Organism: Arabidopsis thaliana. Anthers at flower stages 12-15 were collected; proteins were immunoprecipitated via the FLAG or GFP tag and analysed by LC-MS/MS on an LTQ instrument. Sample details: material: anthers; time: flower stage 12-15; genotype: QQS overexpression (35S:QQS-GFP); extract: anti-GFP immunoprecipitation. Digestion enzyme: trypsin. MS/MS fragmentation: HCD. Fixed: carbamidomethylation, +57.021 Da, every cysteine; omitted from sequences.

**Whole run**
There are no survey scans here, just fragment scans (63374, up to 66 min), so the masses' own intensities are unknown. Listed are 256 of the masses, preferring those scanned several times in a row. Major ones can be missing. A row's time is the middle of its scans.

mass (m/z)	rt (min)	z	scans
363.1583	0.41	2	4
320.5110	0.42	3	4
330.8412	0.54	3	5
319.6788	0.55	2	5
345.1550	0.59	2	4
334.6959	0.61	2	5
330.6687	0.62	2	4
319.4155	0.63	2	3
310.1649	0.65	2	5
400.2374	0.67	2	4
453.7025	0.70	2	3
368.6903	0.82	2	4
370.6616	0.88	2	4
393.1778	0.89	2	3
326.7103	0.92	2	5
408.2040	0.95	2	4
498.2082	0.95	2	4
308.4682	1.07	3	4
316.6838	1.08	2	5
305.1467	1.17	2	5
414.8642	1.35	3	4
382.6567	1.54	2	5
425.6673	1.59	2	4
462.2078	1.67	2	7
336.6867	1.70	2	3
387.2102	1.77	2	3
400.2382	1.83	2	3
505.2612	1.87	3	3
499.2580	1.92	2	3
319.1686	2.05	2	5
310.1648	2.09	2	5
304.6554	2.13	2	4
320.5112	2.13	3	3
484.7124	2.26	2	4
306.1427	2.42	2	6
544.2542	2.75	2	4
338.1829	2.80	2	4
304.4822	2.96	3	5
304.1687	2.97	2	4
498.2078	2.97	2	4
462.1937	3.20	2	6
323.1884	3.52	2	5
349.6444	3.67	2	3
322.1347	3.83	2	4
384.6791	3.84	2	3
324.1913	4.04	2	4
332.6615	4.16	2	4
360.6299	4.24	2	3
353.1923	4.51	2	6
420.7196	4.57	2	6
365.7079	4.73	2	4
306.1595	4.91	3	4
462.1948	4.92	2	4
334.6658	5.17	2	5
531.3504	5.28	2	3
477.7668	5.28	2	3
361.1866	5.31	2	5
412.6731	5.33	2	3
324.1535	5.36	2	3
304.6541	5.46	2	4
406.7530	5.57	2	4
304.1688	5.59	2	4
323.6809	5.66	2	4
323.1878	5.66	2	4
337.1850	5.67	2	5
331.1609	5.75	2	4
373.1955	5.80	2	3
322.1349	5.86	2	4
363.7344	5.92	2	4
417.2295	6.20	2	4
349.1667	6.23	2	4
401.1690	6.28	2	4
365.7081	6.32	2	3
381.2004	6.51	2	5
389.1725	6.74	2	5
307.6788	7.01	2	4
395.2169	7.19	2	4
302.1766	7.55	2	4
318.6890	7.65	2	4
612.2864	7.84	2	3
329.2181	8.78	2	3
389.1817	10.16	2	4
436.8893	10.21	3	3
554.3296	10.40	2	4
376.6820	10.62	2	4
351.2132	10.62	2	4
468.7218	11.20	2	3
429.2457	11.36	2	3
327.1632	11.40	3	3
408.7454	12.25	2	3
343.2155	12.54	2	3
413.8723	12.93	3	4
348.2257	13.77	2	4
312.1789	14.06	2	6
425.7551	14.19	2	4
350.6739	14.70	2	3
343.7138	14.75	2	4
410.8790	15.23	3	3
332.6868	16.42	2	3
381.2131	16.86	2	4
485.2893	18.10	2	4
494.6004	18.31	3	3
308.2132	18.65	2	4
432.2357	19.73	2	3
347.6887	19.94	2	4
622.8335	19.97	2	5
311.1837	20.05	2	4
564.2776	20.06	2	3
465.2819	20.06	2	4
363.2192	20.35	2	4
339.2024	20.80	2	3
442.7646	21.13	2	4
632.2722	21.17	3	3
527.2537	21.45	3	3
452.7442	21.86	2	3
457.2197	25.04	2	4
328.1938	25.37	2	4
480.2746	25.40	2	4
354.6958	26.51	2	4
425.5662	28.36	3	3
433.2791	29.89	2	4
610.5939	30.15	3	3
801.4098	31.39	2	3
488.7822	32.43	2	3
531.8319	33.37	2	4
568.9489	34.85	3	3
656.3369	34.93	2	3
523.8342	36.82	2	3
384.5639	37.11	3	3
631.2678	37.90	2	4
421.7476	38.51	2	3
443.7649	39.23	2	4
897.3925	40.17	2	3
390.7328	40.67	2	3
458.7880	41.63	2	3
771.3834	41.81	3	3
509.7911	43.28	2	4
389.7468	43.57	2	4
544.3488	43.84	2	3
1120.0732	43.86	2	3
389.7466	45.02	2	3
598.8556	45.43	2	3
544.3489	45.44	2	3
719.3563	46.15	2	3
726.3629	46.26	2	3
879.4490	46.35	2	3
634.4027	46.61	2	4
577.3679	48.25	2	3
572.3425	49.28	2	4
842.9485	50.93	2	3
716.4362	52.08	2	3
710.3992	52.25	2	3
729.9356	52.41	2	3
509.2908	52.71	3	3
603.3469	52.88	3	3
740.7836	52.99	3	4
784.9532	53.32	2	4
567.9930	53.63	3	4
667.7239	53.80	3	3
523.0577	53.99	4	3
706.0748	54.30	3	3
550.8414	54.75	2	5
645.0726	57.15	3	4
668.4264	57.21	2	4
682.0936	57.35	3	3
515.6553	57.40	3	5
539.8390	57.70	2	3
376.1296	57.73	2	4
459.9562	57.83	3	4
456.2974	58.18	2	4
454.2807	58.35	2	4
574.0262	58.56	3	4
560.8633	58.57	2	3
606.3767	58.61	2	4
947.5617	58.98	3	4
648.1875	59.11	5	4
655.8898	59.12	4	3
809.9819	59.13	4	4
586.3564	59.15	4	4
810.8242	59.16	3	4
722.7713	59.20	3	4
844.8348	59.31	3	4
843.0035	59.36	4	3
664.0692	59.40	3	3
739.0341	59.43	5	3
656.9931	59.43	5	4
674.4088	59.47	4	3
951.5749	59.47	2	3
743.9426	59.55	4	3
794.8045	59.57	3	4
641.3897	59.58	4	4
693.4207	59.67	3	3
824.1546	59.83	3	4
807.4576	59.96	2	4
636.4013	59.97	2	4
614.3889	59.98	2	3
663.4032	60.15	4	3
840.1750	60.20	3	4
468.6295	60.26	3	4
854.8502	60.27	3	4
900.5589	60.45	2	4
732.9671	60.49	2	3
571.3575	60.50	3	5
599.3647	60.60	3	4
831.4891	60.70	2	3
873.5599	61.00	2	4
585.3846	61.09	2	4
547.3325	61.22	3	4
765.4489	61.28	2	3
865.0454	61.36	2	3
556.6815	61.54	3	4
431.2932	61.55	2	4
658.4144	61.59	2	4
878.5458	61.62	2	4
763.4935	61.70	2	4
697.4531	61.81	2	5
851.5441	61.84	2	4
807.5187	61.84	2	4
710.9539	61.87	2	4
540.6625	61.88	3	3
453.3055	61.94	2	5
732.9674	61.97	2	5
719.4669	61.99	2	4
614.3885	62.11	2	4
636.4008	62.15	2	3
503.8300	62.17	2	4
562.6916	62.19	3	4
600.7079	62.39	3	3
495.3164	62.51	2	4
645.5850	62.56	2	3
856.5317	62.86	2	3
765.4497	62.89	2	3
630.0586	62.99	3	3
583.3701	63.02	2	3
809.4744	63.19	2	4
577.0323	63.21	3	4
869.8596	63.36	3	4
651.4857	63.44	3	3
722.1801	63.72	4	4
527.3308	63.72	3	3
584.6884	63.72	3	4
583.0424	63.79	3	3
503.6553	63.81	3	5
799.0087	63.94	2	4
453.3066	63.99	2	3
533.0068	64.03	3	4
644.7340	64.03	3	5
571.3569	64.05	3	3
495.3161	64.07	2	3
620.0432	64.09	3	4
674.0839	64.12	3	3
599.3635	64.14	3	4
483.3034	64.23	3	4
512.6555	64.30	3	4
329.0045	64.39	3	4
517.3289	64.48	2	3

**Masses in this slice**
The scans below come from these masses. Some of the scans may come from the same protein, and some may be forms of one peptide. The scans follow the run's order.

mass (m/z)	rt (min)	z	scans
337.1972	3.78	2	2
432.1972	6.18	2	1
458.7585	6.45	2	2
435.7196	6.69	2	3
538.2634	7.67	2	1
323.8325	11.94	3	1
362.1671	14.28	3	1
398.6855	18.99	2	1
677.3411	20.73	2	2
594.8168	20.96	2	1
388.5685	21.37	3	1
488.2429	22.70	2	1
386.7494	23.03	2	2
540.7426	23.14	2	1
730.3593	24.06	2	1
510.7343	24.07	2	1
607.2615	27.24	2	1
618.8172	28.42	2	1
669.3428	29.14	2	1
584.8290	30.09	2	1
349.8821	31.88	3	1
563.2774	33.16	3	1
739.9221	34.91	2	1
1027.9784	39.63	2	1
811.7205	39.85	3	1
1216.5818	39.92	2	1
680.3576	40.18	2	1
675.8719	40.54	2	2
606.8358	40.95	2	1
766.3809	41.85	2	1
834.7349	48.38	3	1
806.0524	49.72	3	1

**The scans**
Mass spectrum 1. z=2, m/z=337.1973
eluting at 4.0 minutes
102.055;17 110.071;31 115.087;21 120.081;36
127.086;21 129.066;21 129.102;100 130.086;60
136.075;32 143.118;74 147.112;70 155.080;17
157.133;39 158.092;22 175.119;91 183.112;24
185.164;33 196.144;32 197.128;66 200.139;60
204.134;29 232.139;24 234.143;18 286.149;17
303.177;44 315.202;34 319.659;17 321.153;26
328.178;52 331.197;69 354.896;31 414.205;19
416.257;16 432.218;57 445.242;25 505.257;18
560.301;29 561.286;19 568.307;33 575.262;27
Potential peptides:
#1 LSSAPAK, tentative
Ions assigned:
ion	m/z
y1-18	129.102
y1-17	130.086
y1	147.112
b2-18	183.112
y2-18	200.139
y3	315.202
y6	560.301

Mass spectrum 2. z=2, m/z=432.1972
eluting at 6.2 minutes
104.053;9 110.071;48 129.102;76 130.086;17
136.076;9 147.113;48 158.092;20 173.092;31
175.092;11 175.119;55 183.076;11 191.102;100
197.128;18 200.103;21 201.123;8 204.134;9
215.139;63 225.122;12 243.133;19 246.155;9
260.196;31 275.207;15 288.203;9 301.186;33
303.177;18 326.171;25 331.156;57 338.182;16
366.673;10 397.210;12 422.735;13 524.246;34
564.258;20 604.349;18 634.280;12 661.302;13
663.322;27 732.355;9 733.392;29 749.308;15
Potential peptides:
#1 MAHGEYR, confident
Ions assigned:
ion	m/z
M immonium	104.053
H immonium	110.071
Y immonium	136.076
y1-17	158.092
a2	175.092
y1	175.119
y5^2	331.156
y2	338.182
y6^2	366.673
y4	524.246
y5	661.302

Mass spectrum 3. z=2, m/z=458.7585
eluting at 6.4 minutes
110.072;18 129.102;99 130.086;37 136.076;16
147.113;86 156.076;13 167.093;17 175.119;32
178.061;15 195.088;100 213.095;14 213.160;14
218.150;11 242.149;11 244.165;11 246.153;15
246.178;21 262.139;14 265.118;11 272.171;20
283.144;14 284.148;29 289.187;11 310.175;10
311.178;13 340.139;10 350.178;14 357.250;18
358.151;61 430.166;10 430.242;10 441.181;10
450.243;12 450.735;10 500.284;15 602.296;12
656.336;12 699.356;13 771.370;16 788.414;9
Potential peptides:
#1 KQELEAAK, confident
Ions assigned:
ion	m/z
y1-18	129.102
y1-17	130.086
y1	147.113
y2	218.150
y3	289.187
parent-17^2	450.243
y7	788.414

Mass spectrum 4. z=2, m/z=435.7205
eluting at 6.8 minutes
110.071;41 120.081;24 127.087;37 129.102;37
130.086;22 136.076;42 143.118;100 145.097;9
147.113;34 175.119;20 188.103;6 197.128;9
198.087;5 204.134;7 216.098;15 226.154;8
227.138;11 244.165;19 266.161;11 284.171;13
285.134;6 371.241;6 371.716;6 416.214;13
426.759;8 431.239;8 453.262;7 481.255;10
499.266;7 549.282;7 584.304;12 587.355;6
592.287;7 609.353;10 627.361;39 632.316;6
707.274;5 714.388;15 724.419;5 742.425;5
Potential peptides:
#1 NTAPAPDGK, confident
Ions assigned:
ion	m/z
y1-18	129.102
y1-17	130.086
y1	147.113
a2	188.103
b2-18	198.087
y2	204.134
b2	216.098
y4	416.214
y6	584.304

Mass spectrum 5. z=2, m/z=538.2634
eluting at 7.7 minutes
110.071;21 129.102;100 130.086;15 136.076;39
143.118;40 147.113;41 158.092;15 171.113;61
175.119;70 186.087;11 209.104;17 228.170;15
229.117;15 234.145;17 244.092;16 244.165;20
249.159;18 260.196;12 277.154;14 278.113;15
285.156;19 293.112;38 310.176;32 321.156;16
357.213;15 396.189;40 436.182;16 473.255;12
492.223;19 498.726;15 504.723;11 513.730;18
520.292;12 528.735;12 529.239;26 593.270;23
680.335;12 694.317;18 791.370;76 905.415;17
Potential peptides:
#1 VANPTTGCQK, confident
Ions assigned:
ion	m/z
y1-18	129.102
y1-17	130.086
a2	143.118
y1	147.113
b2	171.113
b3	285.156
y7^2	396.189
y4	492.223
y5	593.270
y6	694.317
y7	791.370
y8	905.415

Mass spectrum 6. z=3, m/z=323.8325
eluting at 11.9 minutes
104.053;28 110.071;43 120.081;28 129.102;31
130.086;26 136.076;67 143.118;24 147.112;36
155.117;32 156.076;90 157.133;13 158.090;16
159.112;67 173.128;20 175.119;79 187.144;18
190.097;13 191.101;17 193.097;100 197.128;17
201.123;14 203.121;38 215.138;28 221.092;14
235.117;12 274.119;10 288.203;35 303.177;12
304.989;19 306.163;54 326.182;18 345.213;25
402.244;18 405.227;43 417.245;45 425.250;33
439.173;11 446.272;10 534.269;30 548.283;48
Potential peptides:
#1 SVDWHPTK, fairly confident
Ions assigned:
ion	m/z
H immonium	110.071
y1-18	129.102
y1-17	130.086
y1	147.112
a2	159.112
y3	345.213

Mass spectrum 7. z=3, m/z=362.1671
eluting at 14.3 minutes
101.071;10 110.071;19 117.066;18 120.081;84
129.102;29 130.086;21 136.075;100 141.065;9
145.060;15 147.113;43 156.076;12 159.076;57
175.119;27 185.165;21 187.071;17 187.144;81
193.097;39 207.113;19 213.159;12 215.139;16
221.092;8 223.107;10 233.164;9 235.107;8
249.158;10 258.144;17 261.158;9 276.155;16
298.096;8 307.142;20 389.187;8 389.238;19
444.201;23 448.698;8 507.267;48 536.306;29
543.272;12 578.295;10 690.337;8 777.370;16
Potential peptides:
#1 SGYSFVHCK, confident
Ions assigned:
ion	m/z
H immonium	110.071
a2	117.066
F immonium	120.081
y1-18	129.102
y1-17	130.086
Y immonium	136.075
b2	145.060
y1	147.113
GY-28 internal	193.097
SF-28 internal	207.113
GY internal	221.092
SF internal	235.107
HC internal	298.096
y2	307.142
y6^2	389.187
y3	444.201
y4	543.272
y5	690.337
y6	777.370

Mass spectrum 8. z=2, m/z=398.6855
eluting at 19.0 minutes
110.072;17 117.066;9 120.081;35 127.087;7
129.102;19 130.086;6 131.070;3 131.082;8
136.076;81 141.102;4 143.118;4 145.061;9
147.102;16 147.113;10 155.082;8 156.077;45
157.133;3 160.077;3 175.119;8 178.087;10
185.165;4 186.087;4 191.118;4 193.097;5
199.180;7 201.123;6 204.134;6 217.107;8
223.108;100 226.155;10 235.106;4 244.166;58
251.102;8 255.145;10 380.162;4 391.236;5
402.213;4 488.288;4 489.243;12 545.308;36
Compared with scan 7, the neutral mass is about 288.12 Da lighter. Recurring here: that scan's b2. Moved by the same mass: that scan's y3 to 156.077 (y1 here), y4 to 255.145 (y2 here), y5 to 402.213 (y3 here), y6 to 489.243 (y4 here).
Potential peptides:
#1 SGYSFVH, confident
Ions assigned:
ion	m/z
H immonium	110.072
a2	117.066
F immonium	120.081
Y immonium	136.076
b2	145.061
y1	156.077
y2	255.145
y3	402.213
y4	489.243

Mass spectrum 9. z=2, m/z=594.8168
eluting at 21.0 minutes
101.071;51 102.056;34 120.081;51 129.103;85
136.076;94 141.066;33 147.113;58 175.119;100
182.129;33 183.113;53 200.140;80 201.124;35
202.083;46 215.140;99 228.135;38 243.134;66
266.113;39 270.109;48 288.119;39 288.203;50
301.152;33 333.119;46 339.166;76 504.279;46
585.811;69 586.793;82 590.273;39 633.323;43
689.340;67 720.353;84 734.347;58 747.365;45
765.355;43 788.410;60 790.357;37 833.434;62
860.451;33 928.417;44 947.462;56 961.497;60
Potential peptides:
#1 QVQLSESEIR, confident
Ions assigned:
ion	m/z
a1	101.071
E immonium	102.056
y1	175.119
a2	200.140
b2	228.135
y2	288.203
b3-17	339.166
y4	504.279
parent-18^2	585.811
y5	633.323
y6	720.353
y7	833.434
y8	961.497

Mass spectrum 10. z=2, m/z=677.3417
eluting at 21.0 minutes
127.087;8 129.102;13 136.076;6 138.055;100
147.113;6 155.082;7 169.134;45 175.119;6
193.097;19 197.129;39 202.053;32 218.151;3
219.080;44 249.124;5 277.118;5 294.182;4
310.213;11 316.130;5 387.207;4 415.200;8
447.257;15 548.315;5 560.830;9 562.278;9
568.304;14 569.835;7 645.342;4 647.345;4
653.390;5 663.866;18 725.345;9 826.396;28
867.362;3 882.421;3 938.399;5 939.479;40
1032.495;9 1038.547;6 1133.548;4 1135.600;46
Potential peptides:
#1 AM(ox)PVITYDGTAAK, confident
Ions assigned:
ion	m/z
y1-18	129.102
Y immonium	136.076
y1	147.113
b2-64	155.082
y2	218.151
b2	219.080
PVI internal	310.213
b3	316.130
a4	387.207
b4	415.200
y5	447.257
y6	562.278
y11^2	568.304
parent-64^2	645.342
y7	725.345
y8	826.396
y9	939.479
y10	1038.547
y11	1135.600

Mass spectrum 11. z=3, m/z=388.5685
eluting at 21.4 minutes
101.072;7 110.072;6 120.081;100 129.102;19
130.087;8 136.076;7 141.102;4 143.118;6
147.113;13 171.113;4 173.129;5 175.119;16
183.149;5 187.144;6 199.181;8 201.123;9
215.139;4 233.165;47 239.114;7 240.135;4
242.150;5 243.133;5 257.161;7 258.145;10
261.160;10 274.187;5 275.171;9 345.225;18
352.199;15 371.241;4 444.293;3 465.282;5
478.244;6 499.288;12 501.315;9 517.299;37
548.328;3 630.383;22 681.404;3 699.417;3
Potential peptides:
#1 ITHIPTGVAVR, confident
Ions assigned:
ion	m/z
H immonium	110.072
y1	175.119
a2	187.144
b2	215.139
TGV-18 internal	240.135
y2-17	257.161
TGV internal	258.145
y2	274.187
y3	345.225
b3	352.199
y4	444.293
b4	465.282
y5	501.315
y10-17^2	517.299
y7-18	681.404
y7	699.417

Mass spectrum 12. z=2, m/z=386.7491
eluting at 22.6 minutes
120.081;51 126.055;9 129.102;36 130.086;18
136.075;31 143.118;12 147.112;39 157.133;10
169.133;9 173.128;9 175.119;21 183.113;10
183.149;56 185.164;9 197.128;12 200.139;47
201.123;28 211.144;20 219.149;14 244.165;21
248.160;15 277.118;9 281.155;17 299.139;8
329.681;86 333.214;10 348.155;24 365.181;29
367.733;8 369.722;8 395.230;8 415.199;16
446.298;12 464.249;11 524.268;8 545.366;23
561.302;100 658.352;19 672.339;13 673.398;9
Potential peptides:
#1 NIVLSVK, fairly confident
Ions assigned:
ion	m/z
y1-18	129.102
y1-17	130.086
y1	147.112
a2	200.139
y3	333.214
y4	446.298
y5	545.366

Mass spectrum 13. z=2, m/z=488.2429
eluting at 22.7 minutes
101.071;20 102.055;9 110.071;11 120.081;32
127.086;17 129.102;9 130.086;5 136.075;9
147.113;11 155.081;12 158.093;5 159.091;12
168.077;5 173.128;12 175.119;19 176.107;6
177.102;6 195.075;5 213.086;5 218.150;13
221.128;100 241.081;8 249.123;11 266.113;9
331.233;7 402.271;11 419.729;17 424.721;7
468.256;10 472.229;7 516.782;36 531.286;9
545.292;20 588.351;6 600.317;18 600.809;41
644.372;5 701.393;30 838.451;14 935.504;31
Potential peptides:
#1 EEEWALAK, fairly confident
Ions assigned:
ion	m/z
a1	102.055
y1-18	129.102
y1-17	130.086
y1	147.113
W immonium	159.091
y2	218.150
b2-18	241.081
y3	331.233
y4	402.271
y5	588.351

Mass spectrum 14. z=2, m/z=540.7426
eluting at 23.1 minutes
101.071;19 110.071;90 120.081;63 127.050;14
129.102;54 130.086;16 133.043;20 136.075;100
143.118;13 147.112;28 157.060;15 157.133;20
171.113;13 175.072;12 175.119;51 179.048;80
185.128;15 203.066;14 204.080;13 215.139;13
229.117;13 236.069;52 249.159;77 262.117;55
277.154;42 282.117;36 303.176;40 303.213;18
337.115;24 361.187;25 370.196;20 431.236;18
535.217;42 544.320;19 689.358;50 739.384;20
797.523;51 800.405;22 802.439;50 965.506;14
Potential peptides:
#1 FNVANPTTGC, confident
Ions assigned:
ion	m/z
F immonium	120.081
C(cam) immonium	133.043
y1	179.048
y2	236.069
b2	262.117
y3	337.115
b3	361.187
y5	535.217

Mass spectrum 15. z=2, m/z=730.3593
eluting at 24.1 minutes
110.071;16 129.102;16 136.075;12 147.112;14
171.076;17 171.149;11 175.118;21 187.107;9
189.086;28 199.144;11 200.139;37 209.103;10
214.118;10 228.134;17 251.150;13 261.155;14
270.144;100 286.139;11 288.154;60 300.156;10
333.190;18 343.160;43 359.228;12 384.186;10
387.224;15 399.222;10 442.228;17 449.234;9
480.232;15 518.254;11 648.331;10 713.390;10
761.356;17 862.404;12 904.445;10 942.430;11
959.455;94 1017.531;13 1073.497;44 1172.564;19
Potential peptides:
#1 TSVVNPTGWQENK, confident
Ions assigned:
ion	m/z
y1-18	129.102
y1	147.112
b2-18	171.076
VV-28 internal	171.149
SV internal	187.107
b2	189.086
VV internal	199.144
VN internal	214.118
y2	261.155
b3-18	270.144
b3	288.154
a4	359.228
b4	387.224
y8^2	480.232
y4	518.254
y6	761.356
y7	862.404
y8-17	942.430
y8	959.455
y9	1073.497
y10	1172.564

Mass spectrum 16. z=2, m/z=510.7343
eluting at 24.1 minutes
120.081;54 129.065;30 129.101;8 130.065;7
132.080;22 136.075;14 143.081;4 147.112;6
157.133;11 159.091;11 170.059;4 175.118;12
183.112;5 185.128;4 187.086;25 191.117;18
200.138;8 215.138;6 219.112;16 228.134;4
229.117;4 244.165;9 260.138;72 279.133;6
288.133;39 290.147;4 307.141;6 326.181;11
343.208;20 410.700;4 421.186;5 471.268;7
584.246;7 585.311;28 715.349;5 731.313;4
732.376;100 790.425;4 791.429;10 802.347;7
Potential peptides:
#1 FAAFYNCK, fairly confident
Ions assigned:
ion	m/z
F immonium	120.081
y1-18	129.101
Y immonium	136.075
y1	147.112
a2	191.117
b2	219.112
b3	290.147
y2	307.141
y3	421.186
y4	584.246
y5	731.313
y6	802.347

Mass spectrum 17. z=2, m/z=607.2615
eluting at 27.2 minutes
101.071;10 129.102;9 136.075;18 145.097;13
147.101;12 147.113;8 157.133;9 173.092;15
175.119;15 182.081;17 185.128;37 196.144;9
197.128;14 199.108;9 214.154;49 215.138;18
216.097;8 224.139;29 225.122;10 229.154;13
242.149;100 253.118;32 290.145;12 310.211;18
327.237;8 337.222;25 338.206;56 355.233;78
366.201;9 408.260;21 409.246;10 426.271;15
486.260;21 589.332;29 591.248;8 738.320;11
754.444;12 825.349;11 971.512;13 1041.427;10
Potential peptides:
#1 ATDTSFWDDR, fairly confident
Ions assigned:
ion	m/z
a2	145.097
b2	173.092
y1	175.119
y2	290.145
y4	591.248
y5	738.320
y6	825.349
y8	1041.427

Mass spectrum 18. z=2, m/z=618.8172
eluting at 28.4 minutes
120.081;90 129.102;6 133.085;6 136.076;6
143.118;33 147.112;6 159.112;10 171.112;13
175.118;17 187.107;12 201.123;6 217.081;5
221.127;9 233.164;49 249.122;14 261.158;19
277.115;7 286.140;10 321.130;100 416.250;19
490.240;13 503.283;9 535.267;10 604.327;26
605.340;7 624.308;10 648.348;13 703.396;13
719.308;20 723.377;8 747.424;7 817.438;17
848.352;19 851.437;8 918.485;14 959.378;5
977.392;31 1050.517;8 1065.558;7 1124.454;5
Potential peptides:
#1 VSSSEVLSLCR, fairly confident
Ions assigned:
ion	m/z
a2	159.112
y1	175.118
b2	187.107
y4	535.267
y5	648.348
y6	747.424
y9	1050.517
Likely co-fragmented peptide: GIFTNVTSPTAK, 2+, precursor 618.33. Ions: y1 147.112, b2 171.112, y4 416.250, y5 503.283, y6 604.327, y7 703.396, y8 817.438, y9 918.485, y10 1065.558

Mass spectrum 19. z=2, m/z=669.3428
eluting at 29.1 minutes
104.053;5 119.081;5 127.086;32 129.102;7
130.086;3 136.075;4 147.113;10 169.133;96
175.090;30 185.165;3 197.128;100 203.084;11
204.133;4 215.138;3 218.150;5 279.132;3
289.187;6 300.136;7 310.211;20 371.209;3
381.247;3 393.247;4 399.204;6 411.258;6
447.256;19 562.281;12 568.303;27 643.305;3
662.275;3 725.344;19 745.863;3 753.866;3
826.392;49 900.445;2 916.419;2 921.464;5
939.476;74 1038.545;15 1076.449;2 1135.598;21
Against scan 10, this peptide measures about 16.00 Da lighter. Recurring here: that scan's y5, y6, y7, y8, y9, y10, y11 and y11^2. Shifted by that mass: scan 10's b2 to 203.084, b3 to 300.136, b4 to 399.204.
Potential peptides:
#1 AMPVITYDGTAAK, confident
Ions assigned:
ion	m/z
M immonium	104.053
y1-18	129.102
y1-17	130.086
Y immonium	136.075
y1	147.113
PV-28 internal	169.133
a2	175.090
PV internal	197.128
b2	203.084
IT internal	215.138
y2	218.150
y3	289.187
b3	300.136
PVI internal	310.211
a4	371.209
b4	399.204
PVIT internal	411.258
y5	447.256
y6	562.281
y11^2	568.303
y7	725.344
y8	826.392
y9-18	921.464
y9	939.476
y10	1038.545
y11	1135.598

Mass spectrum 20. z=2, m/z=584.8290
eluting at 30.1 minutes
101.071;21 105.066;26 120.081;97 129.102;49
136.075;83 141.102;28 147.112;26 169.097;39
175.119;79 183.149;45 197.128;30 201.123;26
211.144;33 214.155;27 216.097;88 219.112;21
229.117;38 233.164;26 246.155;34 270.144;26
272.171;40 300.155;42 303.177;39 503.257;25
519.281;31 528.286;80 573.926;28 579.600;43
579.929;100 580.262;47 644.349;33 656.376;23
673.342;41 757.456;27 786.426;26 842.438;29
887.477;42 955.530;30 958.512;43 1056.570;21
Potential peptides:
#1 IPATICQLPR, confident
Ions assigned:
ion	m/z
Q immonium	101.071
y1	175.119
a2	183.149
b2	211.144
PAT internal	270.144
y2	272.171
y9-18^2	519.281
y9^2	528.286
y5	673.342
y6	786.426
y7	887.477
y8	958.512

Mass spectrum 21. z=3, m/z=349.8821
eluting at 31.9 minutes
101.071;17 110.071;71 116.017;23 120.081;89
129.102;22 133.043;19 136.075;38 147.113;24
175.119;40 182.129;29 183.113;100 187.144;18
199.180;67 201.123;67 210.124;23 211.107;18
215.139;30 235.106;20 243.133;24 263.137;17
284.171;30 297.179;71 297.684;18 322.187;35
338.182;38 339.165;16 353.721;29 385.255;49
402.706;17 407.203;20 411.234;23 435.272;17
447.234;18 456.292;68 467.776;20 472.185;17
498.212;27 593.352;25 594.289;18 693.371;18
Potential peptides:
#1 LLDLHAPIR, confident
Ions assigned:
ion	m/z
H immonium	110.071
y1	175.119
a2	199.180
y5^2	297.179
LHA internal	322.187
y6^2	353.721
y3	385.255
y7^2	411.234
y4	456.292
y8^2	467.776
y5	593.352

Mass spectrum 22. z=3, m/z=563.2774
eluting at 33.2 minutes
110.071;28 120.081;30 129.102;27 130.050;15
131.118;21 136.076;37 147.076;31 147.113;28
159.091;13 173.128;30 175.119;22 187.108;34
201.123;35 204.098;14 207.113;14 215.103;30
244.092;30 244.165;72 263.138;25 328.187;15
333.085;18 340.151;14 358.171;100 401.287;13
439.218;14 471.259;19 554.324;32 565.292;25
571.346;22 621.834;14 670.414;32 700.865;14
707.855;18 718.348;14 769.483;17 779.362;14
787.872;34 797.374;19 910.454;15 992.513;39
Potential peptides:
#1 ICGDIHGQYQDLLR, confident
Ions assigned:
ion	m/z
H immonium	110.071
Y immonium	136.076
y1	175.119
CGD internal	333.085
y3	401.287
y9^2	565.292
y10^2	621.834
y12^2	707.855
y13-17^2	779.362
y13^2	787.872
y8	992.513

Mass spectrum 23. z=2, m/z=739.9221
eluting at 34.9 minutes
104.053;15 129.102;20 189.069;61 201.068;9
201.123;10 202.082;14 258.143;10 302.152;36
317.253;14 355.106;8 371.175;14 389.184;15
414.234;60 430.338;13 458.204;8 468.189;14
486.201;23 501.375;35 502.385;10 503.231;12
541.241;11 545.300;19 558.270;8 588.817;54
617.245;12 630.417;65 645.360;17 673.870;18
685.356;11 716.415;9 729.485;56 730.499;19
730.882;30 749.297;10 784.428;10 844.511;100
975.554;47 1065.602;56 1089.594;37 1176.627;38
Potential peptides:
#1 KGLDPALVAAEAAPR, fairly confident
Ions assigned:
ion	m/z
b4	414.234
y7	685.356
y8	784.428
b11	1065.602

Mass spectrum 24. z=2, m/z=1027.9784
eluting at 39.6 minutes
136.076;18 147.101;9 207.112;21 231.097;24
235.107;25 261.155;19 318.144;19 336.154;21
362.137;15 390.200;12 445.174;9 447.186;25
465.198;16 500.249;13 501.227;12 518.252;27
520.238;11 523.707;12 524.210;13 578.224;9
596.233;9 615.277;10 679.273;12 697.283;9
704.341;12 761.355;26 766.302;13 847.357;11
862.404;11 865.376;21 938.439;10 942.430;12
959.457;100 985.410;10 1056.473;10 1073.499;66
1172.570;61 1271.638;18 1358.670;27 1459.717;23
Against scan 15, this peptide measures about 595.24 Da heavier. The peaks in common include scan 15's y2, y4, y6, y7, y8, y9 and y10.
Potential peptides:
#1 AYTEMTSVVNPTGWQENK, confident
Ions assigned:
ion	m/z
Y immonium	136.076
a2	207.112
TE internal	231.097
b2	235.107
y2	261.155
b3-18	318.144
b3	336.154
TEM internal	362.137
y3	390.200
b4-18	447.186
b4	465.198
y4-18	500.249
y4-17	501.227
y4	518.252
b5-18	578.224
b5	596.233
b6-18	679.273
b6	697.283
y5	704.341
y6	761.355
b7-18	766.302
y7	862.404
b8-18	865.376
y8-17	942.430
y8	959.457
y9-17	1056.473
y9	1073.499
y10	1172.570
y11	1271.638
y12	1358.670
y13	1459.717

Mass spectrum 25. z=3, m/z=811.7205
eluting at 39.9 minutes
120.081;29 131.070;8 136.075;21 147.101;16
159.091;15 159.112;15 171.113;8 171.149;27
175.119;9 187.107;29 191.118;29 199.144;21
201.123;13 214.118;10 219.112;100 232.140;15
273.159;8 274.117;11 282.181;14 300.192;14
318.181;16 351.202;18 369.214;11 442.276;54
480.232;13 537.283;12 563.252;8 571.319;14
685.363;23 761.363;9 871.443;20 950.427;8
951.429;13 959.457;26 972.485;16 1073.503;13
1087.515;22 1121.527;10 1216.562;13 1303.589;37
Potential peptides:
#1 VVYAYTEM(ox)TSVVNPTGWQENK selected as M+1, tentative
Ions assigned:
ion	m/z
Y immonium	136.075
W immonium	159.091
a2	171.149
b2	199.144
y8^2	480.232
y6	761.363
y8	959.457
y9	1073.503

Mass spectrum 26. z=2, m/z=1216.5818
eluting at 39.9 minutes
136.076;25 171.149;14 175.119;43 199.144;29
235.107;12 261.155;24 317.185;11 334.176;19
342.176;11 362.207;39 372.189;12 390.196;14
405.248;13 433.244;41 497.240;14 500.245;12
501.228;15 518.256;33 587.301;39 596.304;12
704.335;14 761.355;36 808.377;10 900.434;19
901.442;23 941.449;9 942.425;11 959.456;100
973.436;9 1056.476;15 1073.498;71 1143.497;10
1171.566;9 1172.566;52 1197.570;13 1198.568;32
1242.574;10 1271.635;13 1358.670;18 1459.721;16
Relative to scan 24, the neutral mass is about 377.21 Da heavier. The peaks in common include that scan's y5, y6, y8, y9, y10, y11, y12 and y13. Moved by the same mass: that scan's b5 to 973.436 (b8 here).
Potential peptides:
#1 VVYAYTEM(ox)TSVVNPTGWQENK, confident
Ions assigned:
ion	m/z
Y immonium	136.076
a2	171.149
b2	199.144
YA internal	235.107
y2	261.155
VYA internal	334.176
b3	362.207
y3-18	372.189
y3	390.196
a4	405.248
b4	433.244
VYAY internal	497.240
y4-18	500.245
y4-17	501.228
y4	518.256
b5	596.304
y5	704.335
y6	761.355
y8-18	941.449
y8-17	942.425
y8	959.456
b8	973.436
b9-18	1056.476
y9	1073.498
b10-18	1143.497
y10	1172.566
b11-18	1242.574
y11	1271.635
y12	1358.670
y13	1459.721

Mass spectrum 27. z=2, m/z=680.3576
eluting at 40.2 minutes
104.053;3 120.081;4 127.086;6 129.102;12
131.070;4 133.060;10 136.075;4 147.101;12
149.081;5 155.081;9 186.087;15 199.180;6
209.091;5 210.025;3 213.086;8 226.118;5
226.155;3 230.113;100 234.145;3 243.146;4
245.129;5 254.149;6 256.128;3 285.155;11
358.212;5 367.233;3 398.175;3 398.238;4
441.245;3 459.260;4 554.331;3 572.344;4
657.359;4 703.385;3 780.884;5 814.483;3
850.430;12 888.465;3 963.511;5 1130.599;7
Potential peptides:
#1 NKPFITLMGQPN, leaning
Ions assigned:
ion	m/z
M immonium	104.053
F immonium	120.081
y1	133.060
GQ internal	186.087
y2-17	213.086
b2-17	226.118
KP internal	226.155
y2	230.113
b2	243.146
PF internal	245.129
PFI internal	358.212
PFIT internal	459.260
PFITL internal	572.344
PFITLM internal	703.385
b7	814.483
b10	1130.599

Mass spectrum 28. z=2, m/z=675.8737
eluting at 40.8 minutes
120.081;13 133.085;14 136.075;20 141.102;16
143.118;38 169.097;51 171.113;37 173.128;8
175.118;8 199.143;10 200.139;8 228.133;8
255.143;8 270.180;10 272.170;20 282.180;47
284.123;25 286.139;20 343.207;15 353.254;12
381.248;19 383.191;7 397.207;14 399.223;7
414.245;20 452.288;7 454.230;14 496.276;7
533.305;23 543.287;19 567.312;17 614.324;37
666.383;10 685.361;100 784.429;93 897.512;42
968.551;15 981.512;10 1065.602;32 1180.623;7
Compared with scan 23, the neutral mass is about 128.10 Da lighter. Shared peaks include scan 23's y7 and y8. Moved by the same mass: scan 23's b4 to 286.139 (b3 here).
Potential peptides:
#1 GLDPALVAAEAAPR, confident
Ions assigned:
ion	m/z
PA-28 internal	141.102
a2	143.118
PA internal	169.097
b2	171.113
y1	175.118
y2-17	255.143
y2	272.170
PAL internal	282.180
DPA internal	284.123
b3	286.139
y3	343.207
PALV internal	381.248
b4	383.191
LDPA internal	397.207
y4	414.245
PALVA internal	452.288
b5	454.230
y11^2	533.305
y5	543.287
b6	567.312
y6	614.324
b7	666.383
y7	685.361
y8	784.429
y9	897.512
y10	968.551
y11	1065.602
y12	1180.623

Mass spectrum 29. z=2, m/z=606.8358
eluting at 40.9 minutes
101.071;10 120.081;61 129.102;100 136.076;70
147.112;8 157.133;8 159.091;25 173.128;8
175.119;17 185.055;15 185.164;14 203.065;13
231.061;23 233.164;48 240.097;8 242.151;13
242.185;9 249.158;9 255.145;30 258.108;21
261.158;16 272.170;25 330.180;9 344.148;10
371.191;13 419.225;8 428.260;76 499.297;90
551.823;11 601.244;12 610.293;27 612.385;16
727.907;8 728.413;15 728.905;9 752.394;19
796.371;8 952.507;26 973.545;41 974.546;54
Potential peptides:
#1 FLSLGYIQGSK, fairly confident
Ions assigned:
ion	m/z
Q immonium	101.071
F immonium	120.081
y1-18	129.102
Y immonium	136.076
y1	147.112
a2	233.164
b2	261.158
b3-18	330.180
y4	419.225
y7	752.394
y9	952.507
Likely co-fragmented peptide: DDIQELKPTYLAGVPR, 3+, precursor 605.66. Ions: y1 175.119, b2 231.061, y2 272.170, y4 428.260, y5 499.297, b5 601.244, y6 612.385, y9 973.545

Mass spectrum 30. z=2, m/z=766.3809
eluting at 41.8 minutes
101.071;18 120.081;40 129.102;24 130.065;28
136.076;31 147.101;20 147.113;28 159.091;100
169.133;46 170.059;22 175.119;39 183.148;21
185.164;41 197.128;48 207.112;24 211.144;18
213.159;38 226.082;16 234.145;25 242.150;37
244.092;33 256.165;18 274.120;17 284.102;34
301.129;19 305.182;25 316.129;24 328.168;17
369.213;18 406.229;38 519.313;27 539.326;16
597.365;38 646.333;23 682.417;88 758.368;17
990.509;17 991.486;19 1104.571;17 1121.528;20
Potential peptides:
#1 WNQNGNWLLTASK, fairly confident
Ions assigned:
ion	m/z
Q immonium	101.071
y1-18	129.102
y1	147.113
W immonium	159.091
y2	234.145
b2-17	284.102
b2	301.129
y3	305.182
y4	406.229
y5	519.313

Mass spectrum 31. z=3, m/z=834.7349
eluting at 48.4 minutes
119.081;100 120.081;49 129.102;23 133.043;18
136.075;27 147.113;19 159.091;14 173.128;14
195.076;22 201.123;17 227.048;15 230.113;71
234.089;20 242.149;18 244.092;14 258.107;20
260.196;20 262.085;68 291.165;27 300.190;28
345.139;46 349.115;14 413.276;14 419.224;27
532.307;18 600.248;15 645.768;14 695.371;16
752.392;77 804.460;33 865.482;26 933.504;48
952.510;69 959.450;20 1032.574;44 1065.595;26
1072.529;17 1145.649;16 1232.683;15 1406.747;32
Relative to scan 29, this peptide measures about 1289.53 Da heavier. Recurring here: that scan's y1, y4, y7 and y9.
Potential peptides:
#1 TQDIDDKEANCFLSLGYIQGSK, confident
Ions assigned:
ion	m/z
F immonium	120.081
y1-18	129.102
C(cam) immonium	133.043
Y immonium	136.075
y1	147.113
LS-28 internal	173.128
LS internal	201.123
b2	230.113
IQ internal	242.149
QD internal	244.092
y3	291.165
b3	345.139
y4	419.224
y5	532.307
b11^2	645.768
y6	695.371
y7	752.392
y8	865.482
y9	952.510
y10	1065.595

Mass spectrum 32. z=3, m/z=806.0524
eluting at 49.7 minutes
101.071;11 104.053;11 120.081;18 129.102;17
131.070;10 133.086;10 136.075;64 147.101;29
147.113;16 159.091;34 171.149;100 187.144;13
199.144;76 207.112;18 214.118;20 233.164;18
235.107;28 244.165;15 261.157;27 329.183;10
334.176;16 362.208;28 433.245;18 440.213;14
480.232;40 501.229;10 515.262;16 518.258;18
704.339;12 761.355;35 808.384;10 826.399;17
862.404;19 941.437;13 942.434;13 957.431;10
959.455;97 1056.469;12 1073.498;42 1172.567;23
Against scan 26, the neutral mass is about 16.01 Da lighter. Recurring here: scan 26's b4, y2, y4, y5, y6, y8, y9 and y10. Moved by the same mass: that scan's b8 to 957.431.
Potential peptides:
#1 VVYAYTEMTSVVNPTGWQENK, confident
Ions assigned:
ion	m/z
Q immonium	101.071
M immonium	104.053
y1-18	129.102
Y immonium	136.075
y1	147.113
W immonium	159.091
a2	171.149
b2	199.144
YA-28 internal	207.112
VN internal	214.118
YA internal	235.107
y2	261.157
VYA internal	334.176
b3	362.208
b4	433.245
y8^2	480.232
y4-17	501.229
y4	518.258
y5	704.339
y6	761.355
b7-18	808.384
b7	826.399
y7	862.404
y8-18	941.437
y8-17	942.434
b8	957.431
y8	959.455
y9-17	1056.469
y9	1073.498
y10	1172.567

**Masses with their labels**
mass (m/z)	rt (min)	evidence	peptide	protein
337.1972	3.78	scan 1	LSSAPAK (only a guess)	RPS6B, if the peptide is right
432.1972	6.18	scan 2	MAHGEYR	PME48
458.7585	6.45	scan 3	KQELEAAK	RPL7D
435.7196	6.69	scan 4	NTAPAPDGK	PME48 (or a close relative)
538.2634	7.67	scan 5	VANPTTGCQK	RPS6B (or a close relative)
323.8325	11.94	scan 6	SVDWHPTK	FY
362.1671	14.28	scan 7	SGYSFVHCK	PME48 (or a close relative)
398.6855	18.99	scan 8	SGYSFVH	PME48 (or a close relative)
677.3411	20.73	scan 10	AM(ox)PVITYDGTAAK	PME48 (or a close relative)
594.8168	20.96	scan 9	QVQLSESEIR	TOPP8
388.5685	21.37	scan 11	ITHIPTGVAVR	hypothetical protein (A0A7G2FDU6)
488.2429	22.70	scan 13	EEEWALAK	RPL7D
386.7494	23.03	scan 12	NIVLSVK	FY (or a close relative)
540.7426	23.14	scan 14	FNVANPTTGC	RPS6B (or a close relative)
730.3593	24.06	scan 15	TSVVNPTGWQENK	PME48 (or a close relative)
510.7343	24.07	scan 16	FAAFYNCK	PME48 (or a close relative)
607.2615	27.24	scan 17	ATDTSFWDDR	hypothetical protein (A0A7G2FDU6)
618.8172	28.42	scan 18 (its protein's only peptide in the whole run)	VSSSEVLSLCR	hypothetical protein (A0A384KR66) (rests on one peptide)
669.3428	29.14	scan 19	AMPVITYDGTAAK	PME48 (or a close relative)
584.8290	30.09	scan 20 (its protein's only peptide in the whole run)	IPATICQLPR	LRX5 (rests on one peptide)
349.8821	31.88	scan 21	LLDLHAPIR	TOPP8
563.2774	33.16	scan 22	ICGDIHGQYQDLLR	TOPP8 (or a close relative)
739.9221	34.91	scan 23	KGLDPALVAAEAAPR	PME48 (or a close relative)
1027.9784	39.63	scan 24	AYTEMTSVVNPTGWQENK	PME48 (or a close relative)
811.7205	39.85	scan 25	VVYAYTEM(ox)TSVVNPTGWQENK selected as M+1 (uncertain)	PME48 (or a close relative), if the peptide is right
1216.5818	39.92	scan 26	VVYAYTEM(ox)TSVVNPTGWQENK	PME48 (or a close relative)
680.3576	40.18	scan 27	NKPFITLMGQPN (uncertain)	PME48 (or a close relative), if the peptide is right
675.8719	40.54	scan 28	GLDPALVAAEAAPR	PME48 (or a close relative)
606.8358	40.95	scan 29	FLSLGYIQGSK	PME48 (or a close relative)
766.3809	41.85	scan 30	WNQNGNWLLTASK	FY
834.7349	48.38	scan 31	TQDIDDKEANCFLSLGYIQGSK	PME48
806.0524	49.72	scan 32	VVYAYTEMTSVVNPTGWQENK	PME48 (or a close relative)

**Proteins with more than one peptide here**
- Scans 2, 4, 7, 8, 10, 15, 16, 19, 23, 24, 26, 28, 29, 31 and 32: 13 peptides of Probable pectinesterase 48 (PME48, Q9LY19). These scans cover residues 51-65, 98-104, 124-136, 161-169, 184-191, 255-263, 283-303 and 332-353 of its 361 residues. 11 of the peptides could also come from a close relative. Scans 25 and 27 may belong here too.
- Scans 3 and 13: 2 peptides of Large ribosomal subunit protein uL30w (RPL7D, Q9LHP1). These scans cover residues 21-36 of its 244 residues.
- Scans 5 and 14: 2 peptides of Small ribosomal subunit protein eS6y (RPS6B, P51430). These scans cover residues 3-14 of its 249 residues. Each could also come from a close relative. Scan 1 may belong here too.
- Scans 6, 12 and 30: 3 peptides of Flowering time control protein FY (FY, Q6NLV4). These scans cover residues 254-261 and 292-311 of its 647 residues. 1 of the peptides could also come from a close relative.
- Scans 9, 21 and 22: 3 peptides of Serine/threonine-protein phosphatase PP1 isozyme 8 (TOPP8, O82734). These scans cover residues 29-38 and 54-76 of its 324 residues. 1 of the peptides could also come from a close relative.
- Scans 11 and 17: 2 peptides of hypothetical protein (AT9943_LOCUS20588, A0A7G2FDU6). These scans cover residues 118-127 and 329-339 of its 843 residues.